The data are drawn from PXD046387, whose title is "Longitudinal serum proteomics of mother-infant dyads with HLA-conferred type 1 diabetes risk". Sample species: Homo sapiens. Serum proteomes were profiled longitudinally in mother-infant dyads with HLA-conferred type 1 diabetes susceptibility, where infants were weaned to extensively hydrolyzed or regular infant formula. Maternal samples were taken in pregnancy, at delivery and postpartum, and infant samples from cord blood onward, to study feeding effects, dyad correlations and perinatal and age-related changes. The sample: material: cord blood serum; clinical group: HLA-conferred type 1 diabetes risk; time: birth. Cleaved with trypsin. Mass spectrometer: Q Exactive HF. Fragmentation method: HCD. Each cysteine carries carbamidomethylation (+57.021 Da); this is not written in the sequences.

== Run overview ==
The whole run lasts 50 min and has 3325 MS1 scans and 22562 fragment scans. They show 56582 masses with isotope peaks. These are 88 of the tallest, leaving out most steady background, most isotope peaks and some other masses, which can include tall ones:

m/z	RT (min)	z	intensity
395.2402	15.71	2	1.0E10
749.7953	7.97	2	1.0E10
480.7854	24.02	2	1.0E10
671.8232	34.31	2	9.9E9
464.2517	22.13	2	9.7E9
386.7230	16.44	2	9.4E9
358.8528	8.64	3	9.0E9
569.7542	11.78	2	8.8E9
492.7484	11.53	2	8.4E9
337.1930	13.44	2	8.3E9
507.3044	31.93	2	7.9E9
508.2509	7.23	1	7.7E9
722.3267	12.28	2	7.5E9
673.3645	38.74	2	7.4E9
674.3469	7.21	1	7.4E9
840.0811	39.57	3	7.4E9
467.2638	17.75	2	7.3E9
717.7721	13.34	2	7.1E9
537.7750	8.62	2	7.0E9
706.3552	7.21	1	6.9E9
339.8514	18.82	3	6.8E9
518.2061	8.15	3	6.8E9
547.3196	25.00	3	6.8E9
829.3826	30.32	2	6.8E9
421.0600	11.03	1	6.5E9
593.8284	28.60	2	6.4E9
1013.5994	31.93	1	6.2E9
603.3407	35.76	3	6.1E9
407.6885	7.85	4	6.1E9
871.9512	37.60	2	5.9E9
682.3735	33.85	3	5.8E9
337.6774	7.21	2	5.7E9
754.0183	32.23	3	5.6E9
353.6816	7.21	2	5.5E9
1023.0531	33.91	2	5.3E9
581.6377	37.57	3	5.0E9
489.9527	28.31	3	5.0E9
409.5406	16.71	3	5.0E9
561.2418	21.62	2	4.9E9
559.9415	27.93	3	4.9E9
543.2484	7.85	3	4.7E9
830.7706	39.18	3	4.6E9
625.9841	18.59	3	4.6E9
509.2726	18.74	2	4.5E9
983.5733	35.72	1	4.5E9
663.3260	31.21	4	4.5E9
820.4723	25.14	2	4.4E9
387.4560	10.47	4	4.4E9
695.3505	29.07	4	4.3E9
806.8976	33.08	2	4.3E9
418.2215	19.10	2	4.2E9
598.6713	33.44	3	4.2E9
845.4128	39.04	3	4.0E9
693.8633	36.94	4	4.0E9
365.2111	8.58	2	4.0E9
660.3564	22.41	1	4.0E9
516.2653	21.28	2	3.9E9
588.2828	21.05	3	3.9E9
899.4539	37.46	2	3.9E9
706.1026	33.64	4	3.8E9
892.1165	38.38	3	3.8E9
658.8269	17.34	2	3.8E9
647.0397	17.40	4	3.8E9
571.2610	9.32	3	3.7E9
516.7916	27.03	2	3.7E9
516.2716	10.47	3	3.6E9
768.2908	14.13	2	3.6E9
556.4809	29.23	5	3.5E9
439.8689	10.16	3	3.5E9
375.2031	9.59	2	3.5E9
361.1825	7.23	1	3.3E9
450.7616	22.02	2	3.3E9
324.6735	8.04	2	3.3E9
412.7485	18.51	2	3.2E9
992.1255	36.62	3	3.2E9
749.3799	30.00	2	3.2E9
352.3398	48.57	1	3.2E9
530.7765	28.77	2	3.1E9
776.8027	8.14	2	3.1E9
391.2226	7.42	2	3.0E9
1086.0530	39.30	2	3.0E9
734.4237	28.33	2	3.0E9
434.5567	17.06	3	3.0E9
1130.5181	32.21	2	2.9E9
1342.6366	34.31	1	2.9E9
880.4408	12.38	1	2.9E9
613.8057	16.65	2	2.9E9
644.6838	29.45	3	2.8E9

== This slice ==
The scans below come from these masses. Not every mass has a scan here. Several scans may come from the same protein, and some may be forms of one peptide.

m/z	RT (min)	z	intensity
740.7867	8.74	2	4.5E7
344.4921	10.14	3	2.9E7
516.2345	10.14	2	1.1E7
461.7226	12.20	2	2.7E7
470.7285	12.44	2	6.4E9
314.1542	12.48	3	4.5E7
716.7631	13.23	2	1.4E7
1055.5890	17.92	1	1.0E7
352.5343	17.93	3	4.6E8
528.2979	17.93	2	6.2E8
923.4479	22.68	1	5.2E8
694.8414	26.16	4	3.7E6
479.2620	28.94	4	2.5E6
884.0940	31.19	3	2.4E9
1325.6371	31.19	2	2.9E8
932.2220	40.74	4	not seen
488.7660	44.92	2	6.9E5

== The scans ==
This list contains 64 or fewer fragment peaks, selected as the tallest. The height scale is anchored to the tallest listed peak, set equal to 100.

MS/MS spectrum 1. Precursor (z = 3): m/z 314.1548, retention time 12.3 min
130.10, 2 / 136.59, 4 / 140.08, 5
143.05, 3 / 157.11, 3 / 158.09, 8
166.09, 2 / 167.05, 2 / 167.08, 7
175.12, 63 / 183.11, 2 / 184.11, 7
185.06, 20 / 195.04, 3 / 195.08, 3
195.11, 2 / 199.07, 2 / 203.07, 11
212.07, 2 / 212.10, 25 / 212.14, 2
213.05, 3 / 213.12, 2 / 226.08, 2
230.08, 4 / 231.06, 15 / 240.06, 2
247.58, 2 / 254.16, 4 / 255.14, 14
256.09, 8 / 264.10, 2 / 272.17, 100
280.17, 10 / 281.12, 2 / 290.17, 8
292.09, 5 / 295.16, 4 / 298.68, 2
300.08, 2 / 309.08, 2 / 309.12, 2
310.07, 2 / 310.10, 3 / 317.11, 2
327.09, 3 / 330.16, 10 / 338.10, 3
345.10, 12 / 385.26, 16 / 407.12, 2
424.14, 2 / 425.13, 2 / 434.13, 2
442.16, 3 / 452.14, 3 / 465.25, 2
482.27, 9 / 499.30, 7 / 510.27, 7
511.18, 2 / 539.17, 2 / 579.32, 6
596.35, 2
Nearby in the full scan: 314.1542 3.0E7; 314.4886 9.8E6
Fragment assignments: 175.12 y1, 272.17 y2, 136.59 y2^2, 385.26 y3, 499.30 y4, 596.35 y5, 298.68 y5^2, 231.06 b2, 345.10 b3, 442.16 b4, 157.11 y1-18, 158.09 y1-17, 254.16 y2-18, 255.14 y2-17, 482.27 y4-17, 579.32 y5-17, 290.17 y5-17^2, 213.05 b2-18, 327.09 b3-18, 424.14 b4-18, 425.13 b4-17, 539.17 b5-17, 203.07 a2, 317.11 a3, 184.11 internal NP-28, 212.10 internal NP, 230.08 internal DN
Putative peptide: DDNPNLPR - 0.99

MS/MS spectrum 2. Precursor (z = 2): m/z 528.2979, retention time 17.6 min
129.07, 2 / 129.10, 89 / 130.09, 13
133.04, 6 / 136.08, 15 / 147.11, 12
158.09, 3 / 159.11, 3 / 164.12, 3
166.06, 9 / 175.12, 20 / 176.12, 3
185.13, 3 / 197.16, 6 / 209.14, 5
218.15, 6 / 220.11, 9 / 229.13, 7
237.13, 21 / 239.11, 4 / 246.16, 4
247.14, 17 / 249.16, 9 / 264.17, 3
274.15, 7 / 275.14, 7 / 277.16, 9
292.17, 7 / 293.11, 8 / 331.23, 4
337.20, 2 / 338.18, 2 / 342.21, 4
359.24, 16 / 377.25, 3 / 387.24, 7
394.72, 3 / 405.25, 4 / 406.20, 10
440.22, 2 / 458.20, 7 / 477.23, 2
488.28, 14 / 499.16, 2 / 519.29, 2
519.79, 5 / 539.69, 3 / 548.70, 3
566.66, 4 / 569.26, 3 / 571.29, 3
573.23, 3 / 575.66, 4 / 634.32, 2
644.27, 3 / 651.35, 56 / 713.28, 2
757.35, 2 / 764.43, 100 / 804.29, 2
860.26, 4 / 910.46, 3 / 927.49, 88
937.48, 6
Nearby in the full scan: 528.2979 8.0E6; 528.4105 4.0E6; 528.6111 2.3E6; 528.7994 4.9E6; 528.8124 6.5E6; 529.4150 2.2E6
Fragment assignments: 175.12 y1, 246.16 y2, 359.24 y3, 488.28 y4, 651.35 y5, 764.43 y6, 927.49 y7, 292.17 b2, 405.25 b3, 158.09 y1-17, 229.13 y2-17, 342.21 y3-17, 634.32 y5-17, 910.46 y7-17, 274.15 b2-18, 275.14 b2-17, 387.24 b3-18, 264.17 a2, 377.25 a3, 519.79 parent-17^2, 185.13 internal IA, 249.16 internal YL-28, 277.16 internal YL, 293.11 internal YE, 406.20 internal LYE, 440.22 internal YLY, 477.23 internal YEIA, 519.29 internal LYEI, 569.26 internal YLYE, 136.08 imm. Y
Putative peptide: KYLYEIAR - 0.99

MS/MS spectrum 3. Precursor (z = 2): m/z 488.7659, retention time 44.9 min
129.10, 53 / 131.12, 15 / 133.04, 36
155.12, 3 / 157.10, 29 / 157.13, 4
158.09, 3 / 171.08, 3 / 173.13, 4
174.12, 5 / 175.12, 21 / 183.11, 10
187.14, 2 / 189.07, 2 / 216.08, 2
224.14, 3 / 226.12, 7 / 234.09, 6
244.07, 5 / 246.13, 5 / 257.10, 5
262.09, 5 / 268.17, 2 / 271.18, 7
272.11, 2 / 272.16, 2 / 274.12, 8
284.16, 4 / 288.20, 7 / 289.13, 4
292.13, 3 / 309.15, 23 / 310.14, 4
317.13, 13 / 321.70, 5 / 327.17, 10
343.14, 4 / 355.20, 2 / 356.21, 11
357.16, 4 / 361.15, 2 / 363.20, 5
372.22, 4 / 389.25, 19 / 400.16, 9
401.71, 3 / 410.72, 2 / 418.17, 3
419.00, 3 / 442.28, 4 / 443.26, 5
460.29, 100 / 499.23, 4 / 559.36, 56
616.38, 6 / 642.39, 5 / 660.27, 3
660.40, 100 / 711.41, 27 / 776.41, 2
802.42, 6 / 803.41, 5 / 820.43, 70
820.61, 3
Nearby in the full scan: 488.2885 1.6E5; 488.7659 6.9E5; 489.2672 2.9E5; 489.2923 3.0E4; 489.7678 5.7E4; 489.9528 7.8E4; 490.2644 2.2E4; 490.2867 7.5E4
Fragment assignments: 175.12 y1, 288.20 y2, 389.25 y3, 460.29 y4, 559.36 y5, 660.40 y6, 820.43 y7, 410.72 y7^2, 157.10 b1, 317.13 b2, 418.17 b3, 158.09 y1-17, 271.18 y2-17, 372.22 y3-17, 442.28 y4-18, 443.26 y4-17, 642.39 y6-18, 321.70 y6-18^2, 803.41 y7-17, 401.71 y7-18^2, 400.16 b3-18, 499.23 b4-18, 129.10 a1, 289.13 a2, 234.09 internal CT-28, 244.07 internal CT-18, 262.09 internal CT, 272.16 internal TVA, 343.14 internal CTV-18, 361.15 internal CTV, 133.04 imm. C(cam)
Putative peptide: [+43.0058]-LCTVATLR - 0.90

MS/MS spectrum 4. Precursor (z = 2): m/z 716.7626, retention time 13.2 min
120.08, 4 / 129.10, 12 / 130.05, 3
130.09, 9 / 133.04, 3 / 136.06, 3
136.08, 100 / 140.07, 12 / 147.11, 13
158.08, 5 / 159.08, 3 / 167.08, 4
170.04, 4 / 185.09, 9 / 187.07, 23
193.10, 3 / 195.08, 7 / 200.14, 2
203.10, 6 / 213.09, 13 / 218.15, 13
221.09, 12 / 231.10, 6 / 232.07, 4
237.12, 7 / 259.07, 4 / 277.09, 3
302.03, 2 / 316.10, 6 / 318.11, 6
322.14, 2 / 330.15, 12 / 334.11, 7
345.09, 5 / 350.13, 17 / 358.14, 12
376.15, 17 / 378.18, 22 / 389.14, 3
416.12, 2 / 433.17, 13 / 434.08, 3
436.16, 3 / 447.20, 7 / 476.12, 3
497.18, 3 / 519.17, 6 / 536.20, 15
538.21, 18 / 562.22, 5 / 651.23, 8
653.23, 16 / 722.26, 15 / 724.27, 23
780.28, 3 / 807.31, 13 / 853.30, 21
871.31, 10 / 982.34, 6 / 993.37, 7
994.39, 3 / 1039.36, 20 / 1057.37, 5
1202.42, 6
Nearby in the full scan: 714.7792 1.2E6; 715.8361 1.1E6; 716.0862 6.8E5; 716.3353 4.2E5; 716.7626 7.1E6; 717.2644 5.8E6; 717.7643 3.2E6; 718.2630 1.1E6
Fragment assignments: 147.11 y1, 218.15 y2, 378.18 y3, 538.21 y4, 653.23 y5, 724.27 y6, 871.31 y7, 436.16 y7^2, 982.34 y8, 1039.36 y9, 1202.42 y10, 231.10 b2, 562.22 b5, 780.28 b7, 129.10 y1-18, 130.09 y1-17, 200.14 y2-18, 807.31 y7-64, 853.30 y7-18, 213.09 b2-18, 376.15 b3-18, 433.17 b4-18, 203.10 a2, 159.08 internal AD-28, 187.07 internal AD, 193.10 internal YG-28, 221.09 internal YG, 232.07 internal CA, 259.07 internal E[-18.0106]M[+15.9949], 316.10 internal GE[-18.0106]M[+15.9949], 322.14 internal TYG, 334.11 internal M[+15.9949]AD, 133.04 imm. C(cam), 136.08 imm. Y
Putative peptide: ETYGE[-18.0106]M[+15.9949]ADCCAK - 0.85; alternatively something else - 0.15

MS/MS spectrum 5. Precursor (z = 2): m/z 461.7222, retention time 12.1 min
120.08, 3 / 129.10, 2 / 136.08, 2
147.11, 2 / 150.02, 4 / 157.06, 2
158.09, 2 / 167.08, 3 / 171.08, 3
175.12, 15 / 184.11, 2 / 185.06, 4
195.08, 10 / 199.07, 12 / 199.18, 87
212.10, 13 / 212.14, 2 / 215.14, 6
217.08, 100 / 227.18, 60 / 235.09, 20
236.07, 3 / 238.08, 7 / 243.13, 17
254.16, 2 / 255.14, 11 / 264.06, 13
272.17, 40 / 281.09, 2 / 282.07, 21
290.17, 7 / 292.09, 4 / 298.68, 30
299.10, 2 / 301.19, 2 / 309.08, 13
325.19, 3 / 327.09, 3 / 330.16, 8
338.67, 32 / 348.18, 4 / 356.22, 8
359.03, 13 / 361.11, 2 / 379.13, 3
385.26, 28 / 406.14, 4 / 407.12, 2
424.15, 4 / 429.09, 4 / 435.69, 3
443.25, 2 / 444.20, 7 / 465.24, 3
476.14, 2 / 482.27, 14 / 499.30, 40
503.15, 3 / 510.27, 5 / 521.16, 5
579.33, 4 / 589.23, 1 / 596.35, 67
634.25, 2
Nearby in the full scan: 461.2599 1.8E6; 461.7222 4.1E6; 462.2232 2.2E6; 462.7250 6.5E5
Fragment assignments: 175.12 y1, 272.17 y2, 385.26 y3, 499.30 y4, 596.35 y5, 298.68 y5^2, 327.09 b3, 424.15 b4, 158.09 y1-17, 254.16 y2-18, 255.14 y2-17, 482.27 y4-17, 579.33 y5-17, 290.17 y5-17^2, 309.08 b3-18, 406.14 b4-18, 521.16 b5-17, 634.25 b6-17, 185.06 a2, 299.10 a3, 325.19 internal PNL
Putative peptide: D[-18.0106]DNPNLPR - 0.45; alternatively DD[-18.0106]NPNLPR - 0.45
The fragments leave the site open.

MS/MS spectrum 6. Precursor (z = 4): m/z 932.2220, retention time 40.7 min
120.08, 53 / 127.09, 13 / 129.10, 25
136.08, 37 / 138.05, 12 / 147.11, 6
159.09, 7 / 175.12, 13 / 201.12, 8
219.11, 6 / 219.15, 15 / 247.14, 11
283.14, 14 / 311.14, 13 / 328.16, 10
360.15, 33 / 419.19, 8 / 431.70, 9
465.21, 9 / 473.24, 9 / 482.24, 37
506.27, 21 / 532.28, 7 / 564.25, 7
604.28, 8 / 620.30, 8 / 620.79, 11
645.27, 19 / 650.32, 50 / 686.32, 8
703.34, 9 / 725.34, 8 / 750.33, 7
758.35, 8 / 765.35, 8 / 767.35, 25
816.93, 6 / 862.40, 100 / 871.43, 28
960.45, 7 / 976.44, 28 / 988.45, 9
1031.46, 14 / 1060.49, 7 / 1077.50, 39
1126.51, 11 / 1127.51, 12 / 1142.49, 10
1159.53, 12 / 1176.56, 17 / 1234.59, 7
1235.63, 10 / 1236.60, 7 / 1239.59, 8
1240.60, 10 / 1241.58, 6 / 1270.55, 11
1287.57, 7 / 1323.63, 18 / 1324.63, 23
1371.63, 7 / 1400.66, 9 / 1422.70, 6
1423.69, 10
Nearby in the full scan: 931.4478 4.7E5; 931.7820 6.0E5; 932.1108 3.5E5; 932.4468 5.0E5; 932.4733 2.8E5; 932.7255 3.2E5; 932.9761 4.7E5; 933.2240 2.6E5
Fragment assignments: 147.11 y1, 871.43 y7, 1031.46 y8, 1287.57 y10, 1400.66 y11, 419.19 b3, 532.28 b4, 816.93 b14^2, 129.10 y1-18, 1142.49 y9-17, 1270.55 y10-17, 120.08 imm. F, 136.08 imm. Y
Putative peptide: FK[+27.9949]DLGEENFKALVLIAFAQYLQQCPFEDHVK - 0.30; alternatively [+27.9949]-FKDLGEENFKALVLIAFAQYLQQCPFEDHVK - 0.10; alternatively something else - 0.60
The fragments leave the site open.

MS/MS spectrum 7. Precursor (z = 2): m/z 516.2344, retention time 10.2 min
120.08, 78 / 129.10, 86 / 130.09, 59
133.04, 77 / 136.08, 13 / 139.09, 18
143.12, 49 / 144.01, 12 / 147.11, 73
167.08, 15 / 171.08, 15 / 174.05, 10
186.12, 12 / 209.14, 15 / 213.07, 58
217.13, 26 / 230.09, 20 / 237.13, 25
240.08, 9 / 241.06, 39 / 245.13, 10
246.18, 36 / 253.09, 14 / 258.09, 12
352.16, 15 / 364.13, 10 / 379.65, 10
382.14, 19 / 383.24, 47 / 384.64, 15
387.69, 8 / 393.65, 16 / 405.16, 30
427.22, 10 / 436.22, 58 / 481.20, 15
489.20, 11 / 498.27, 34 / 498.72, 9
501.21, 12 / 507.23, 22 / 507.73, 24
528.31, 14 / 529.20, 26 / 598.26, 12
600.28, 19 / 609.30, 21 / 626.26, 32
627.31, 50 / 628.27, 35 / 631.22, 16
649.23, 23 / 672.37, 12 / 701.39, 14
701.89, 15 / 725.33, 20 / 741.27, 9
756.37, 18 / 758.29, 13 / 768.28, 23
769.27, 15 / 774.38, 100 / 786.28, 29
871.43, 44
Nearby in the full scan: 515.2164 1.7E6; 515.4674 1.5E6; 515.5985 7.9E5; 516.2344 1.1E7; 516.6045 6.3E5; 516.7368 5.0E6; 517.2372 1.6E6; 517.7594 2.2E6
Fragment assignments: 147.11 y1, 246.18 y2, 383.24 y3, 498.27 y4, 627.31 y5, 774.38 y6, 387.69 y6^2, 871.43 y7, 436.22 y7^2, 258.09 b2, 405.16 b3, 649.23 b5, 786.28 b6, 393.65 b6^2, 129.10 y1-18, 130.09 y1-17, 609.30 y5-18, 756.37 y6-18, 427.22 y7-18^2, 240.08 b2-18, 631.22 b5-18, 768.28 b6-18, 384.64 b6-18^2, 133.04 a1, 230.09 a2, 758.29 a6, 507.23 parent-18^2, 507.73 parent-17^2, 209.14 internal HV-28, 217.13 internal PF-28, 237.13 internal HV, 245.13 internal PF, 253.09 internal DH, 352.16 internal DHV, 364.13 internal EDH-18, 382.14 internal EDH, 481.20 internal EDHV, 489.20 internal PFED, 529.20 internal FEDH, 626.26 internal PFEDH, 725.33 internal PFEDHV, 120.08 imm. F
Putative peptide: CPFEDHVK - 0.99

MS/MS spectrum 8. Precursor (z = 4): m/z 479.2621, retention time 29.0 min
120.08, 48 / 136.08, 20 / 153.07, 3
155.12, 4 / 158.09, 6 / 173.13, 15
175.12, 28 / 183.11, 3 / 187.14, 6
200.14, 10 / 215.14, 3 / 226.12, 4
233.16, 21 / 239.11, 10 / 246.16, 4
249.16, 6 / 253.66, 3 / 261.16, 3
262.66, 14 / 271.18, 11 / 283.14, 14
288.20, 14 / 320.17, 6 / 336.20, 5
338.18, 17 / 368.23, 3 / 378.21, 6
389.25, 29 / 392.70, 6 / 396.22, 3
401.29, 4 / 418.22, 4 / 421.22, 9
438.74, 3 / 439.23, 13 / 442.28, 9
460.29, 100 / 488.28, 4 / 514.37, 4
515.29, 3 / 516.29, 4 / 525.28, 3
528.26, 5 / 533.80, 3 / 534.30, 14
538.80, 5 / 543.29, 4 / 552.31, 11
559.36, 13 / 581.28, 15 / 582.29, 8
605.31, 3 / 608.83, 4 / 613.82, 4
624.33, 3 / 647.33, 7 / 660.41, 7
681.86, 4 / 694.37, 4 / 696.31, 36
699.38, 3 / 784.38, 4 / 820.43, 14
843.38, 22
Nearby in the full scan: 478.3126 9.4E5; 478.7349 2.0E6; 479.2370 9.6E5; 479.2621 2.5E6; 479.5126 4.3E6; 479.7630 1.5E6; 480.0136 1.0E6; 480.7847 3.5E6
Relative to scan 3, this peptide measures about 937.50 Da heavier. The peaks in common include scan 3's y1, y2, y3, y4, y5, y6 and y7.
Fragment assignments: 175.12 y1, 288.20 y2, 389.25 y3, 460.29 y4, 559.36 y5, 660.41 y6, 820.43 y7, 681.86 y12^2, 338.18 b3, 439.23 b4, 552.31 b5, 699.38 b6, 158.09 y1-17, 271.18 y2-17, 442.28 y4-18, 183.11 b2-18, 320.17 b3-18, 421.22 b4-18, 534.30 b5-18, 538.80 b10-18^2, 173.13 a2, 187.14 internal TL-28, 215.14 internal TL, 226.12 internal D[-18.0106]K, 233.16 internal LF-28, 239.11 internal HT, 261.16 internal LF, 283.14 internal GD[-18.0106]K, 396.22 internal GD[-18.0106]KL, 120.08 imm. F
Putative peptide: SLHTLFGD[-18.0106]KLCTVATLR - 0.80; alternatively something else - 0.20

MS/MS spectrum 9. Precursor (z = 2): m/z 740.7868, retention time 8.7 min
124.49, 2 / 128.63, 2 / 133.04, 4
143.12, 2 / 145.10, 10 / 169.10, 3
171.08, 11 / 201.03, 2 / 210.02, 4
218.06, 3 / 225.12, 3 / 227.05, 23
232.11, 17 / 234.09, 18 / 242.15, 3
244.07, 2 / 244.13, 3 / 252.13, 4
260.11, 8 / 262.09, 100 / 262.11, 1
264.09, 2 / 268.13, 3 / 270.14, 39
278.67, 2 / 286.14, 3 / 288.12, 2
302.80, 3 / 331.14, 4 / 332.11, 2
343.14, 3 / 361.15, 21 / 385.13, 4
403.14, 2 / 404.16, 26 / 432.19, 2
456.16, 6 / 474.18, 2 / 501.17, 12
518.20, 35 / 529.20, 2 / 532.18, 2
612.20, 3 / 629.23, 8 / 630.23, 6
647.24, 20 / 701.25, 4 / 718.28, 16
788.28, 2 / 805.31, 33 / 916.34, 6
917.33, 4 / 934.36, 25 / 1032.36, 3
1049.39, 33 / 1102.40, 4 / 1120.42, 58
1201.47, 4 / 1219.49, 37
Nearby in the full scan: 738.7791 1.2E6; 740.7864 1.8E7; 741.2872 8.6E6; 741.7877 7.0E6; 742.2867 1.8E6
Fragment assignments: 244.13 y2, 404.16 y3, 518.20 y4, 647.24 y5, 718.28 y6, 805.31 y7, 934.36 y8, 1049.39 y9, 1120.42 y10, 1219.49 y11, 262.09 b2, 361.15 b3, 432.19 b4, 501.17 y4-17, 629.23 y5-18, 701.25 y6-17, 788.28 y7-17, 916.34 y8-18, 917.33 y8-17, 1032.36 y9-17, 1102.40 y10-18, 1201.47 y11-18, 244.07 b2-18, 343.14 b3-18, 529.20 b5-18, 234.09 a2, 232.11 internal CV-28, 260.11 internal CV, 286.14 internal VAD, 288.12 internal ESA, 331.14 internal CVA, 332.11 internal DES, 403.14 internal ADES, 133.04 imm. C(cam)
Putative peptide: TCVADESAENCD[-18.0106]K - 0.90

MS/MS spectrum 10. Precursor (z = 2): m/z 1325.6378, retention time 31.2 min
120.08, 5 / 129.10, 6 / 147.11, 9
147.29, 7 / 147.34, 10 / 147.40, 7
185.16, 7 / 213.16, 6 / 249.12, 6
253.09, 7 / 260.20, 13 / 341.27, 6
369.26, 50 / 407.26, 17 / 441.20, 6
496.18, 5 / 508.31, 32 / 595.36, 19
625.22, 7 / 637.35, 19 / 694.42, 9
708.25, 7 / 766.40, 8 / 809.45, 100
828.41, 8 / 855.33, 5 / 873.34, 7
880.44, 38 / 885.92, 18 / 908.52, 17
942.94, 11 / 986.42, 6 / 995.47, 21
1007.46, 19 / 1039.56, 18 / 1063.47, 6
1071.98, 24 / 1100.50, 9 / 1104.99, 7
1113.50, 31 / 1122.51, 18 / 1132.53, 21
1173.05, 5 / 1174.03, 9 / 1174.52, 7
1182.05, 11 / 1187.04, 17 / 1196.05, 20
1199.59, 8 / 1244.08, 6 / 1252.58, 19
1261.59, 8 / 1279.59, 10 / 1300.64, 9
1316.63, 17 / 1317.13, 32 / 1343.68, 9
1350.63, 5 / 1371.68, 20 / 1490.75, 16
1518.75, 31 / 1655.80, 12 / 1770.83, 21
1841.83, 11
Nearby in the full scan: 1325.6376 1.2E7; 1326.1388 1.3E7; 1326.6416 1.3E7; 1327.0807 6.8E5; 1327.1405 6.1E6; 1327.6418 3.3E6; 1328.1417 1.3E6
Fragment assignments: 147.11 y1, 260.20 y2, 407.26 y3, 508.31 y4, 637.35 y5, 766.40 y6, 880.44 y7, 995.47 y8, 1132.53 y9, 1279.59 y10, 1350.63 y11, 1841.83 y15, 213.16 b2, 369.26 b3, 595.36 b5, 694.42 b6, 809.45 b7, 908.52 b8, 1039.56 b9, 1199.59 b10, 1300.64 b11, 1371.68 b12, 1518.75 b13, 1655.80 b14, 828.41 b14^2, 1770.83 b15, 885.92 b15^2, 942.94 b16^2, 1007.46 b17^2, 1071.98 b18^2, 1122.51 b19^2, 1196.05 b20^2, 1252.58 b21^2, 129.10 y1-18, 1261.59 y10-18, 1063.47 b18-17^2, 1113.50 b19-18^2, 1187.04 b20-18^2, 1244.08 b21-17^2, 185.16 a2, 341.27 a3, 1343.68 a12, 1490.75 a13, 1316.63 parent-18^2, 1317.13 parent-17^2, 249.12 internal TF, 253.09 internal HD, 441.20 internal PEVD, 496.18 internal HDNE, 120.08 imm. F
Putative peptide: LVRPEVDVMCTAFHDNEETFLK - 0.99

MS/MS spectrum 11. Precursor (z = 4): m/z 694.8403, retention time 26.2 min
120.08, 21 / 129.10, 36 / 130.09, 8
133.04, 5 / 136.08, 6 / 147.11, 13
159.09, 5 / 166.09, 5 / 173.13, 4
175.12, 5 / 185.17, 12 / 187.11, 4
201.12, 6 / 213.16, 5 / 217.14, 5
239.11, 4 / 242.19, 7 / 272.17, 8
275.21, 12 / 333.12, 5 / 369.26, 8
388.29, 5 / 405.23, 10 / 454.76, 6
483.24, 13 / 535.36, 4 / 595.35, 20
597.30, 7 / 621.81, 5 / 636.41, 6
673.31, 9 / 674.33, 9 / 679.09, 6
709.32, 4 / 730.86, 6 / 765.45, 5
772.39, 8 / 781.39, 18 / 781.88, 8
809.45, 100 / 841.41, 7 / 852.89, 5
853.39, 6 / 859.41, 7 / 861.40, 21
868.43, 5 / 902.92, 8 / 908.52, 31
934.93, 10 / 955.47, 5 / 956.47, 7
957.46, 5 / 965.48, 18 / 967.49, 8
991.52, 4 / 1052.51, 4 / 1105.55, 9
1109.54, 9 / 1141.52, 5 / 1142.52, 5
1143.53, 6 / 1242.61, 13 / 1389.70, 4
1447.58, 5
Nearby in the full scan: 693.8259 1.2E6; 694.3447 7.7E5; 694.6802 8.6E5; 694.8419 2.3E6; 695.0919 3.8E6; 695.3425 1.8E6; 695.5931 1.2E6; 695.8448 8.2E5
Against scan 10, the neutral mass is about 126.07 Da heavier. The peaks in common include scan 10's b2, b3, b5, b7, b8 and y1.
Fragment assignments: 147.11 y1, 275.21 y2, 388.29 y3, 535.36 y4, 636.41 y5, 765.45 y6, 1105.55 y9, 1242.61 y10, 621.81 y10^2, 1389.70 y11, 730.86 y12^2, 781.39 y13^2, 861.40 y14^2, 934.93 y15^2, 213.16 b2, 369.26 b3, 595.35 b5, 809.45 b7, 405.23 b7^2, 908.52 b8, 454.76 b8^2, 129.10 y1-18, 130.09 y1-17, 991.52 y8-17, 772.39 y13-18^2, 852.89 y14-17^2, 902.92 y15-64^2, 185.17 a2, 242.19 internal LK, 333.12 internal CTA, 120.08 imm. F, 133.04 imm. C(cam), 853.39 y14-17^2+i
Putative peptide: LVRPEVDVM[+15.9949]CTAFHD[-18.0106]NEETFLKK - 0.65; alternatively LVRPEVDVM[+15.9949]CTAFHDNE[-18.0106]ETFLKK - 0.20; alternatively something else - 0.15
The fragments leave the site open.

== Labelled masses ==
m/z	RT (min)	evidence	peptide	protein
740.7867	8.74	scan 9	TCVADESAENCD[-18.0106]K	ALB
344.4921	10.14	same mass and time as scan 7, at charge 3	CPFEDHVK	ALB
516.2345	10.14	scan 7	CPFEDHVK	ALB
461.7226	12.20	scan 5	D[-18.0106]DNPNLPR (site uncertain)	ALB
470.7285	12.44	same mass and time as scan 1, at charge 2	DDNPNLPR	ALB
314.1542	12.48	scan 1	DDNPNLPR	ALB
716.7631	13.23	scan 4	ETYGE[-18.0106]M[+15.9949]ADCCAK	ALB
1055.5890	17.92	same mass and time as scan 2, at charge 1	KYLYEIAR	ALB
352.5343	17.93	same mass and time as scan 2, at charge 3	KYLYEIAR	ALB
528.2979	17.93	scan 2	KYLYEIAR	ALB
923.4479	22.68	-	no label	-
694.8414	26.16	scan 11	LVRPEVDVM[+15.9949]CTAFHD[-18.0106]NEETFLKK (site uncertain)	ALB
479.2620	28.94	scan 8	SLHTLFGD[-18.0106]KLCTVATLR (uncertain)	ALB, if the peptide is right
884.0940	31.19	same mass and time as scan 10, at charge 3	LVRPEVDVMCTAFHDNEETFLK	ALB
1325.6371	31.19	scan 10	LVRPEVDVMCTAFHDNEETFLK	ALB
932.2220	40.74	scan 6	FK[+27.9949]DLGEENFKALVLIAFAQYLQQCPFEDHVK (only a guess)	ALB, if the peptide is right
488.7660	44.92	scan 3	[+43.0058]-LCTVATLR	ALB

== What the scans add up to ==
- Scans 1, 2, 3, 4, 5, 7, 9, 10 and 11: 8 peptides of Albumin (ALB, P02768). These scans cover residues 58-65, 76-88, 98-117 and 131-168 of its 609 residues. Scans 6 and 8 may belong here too.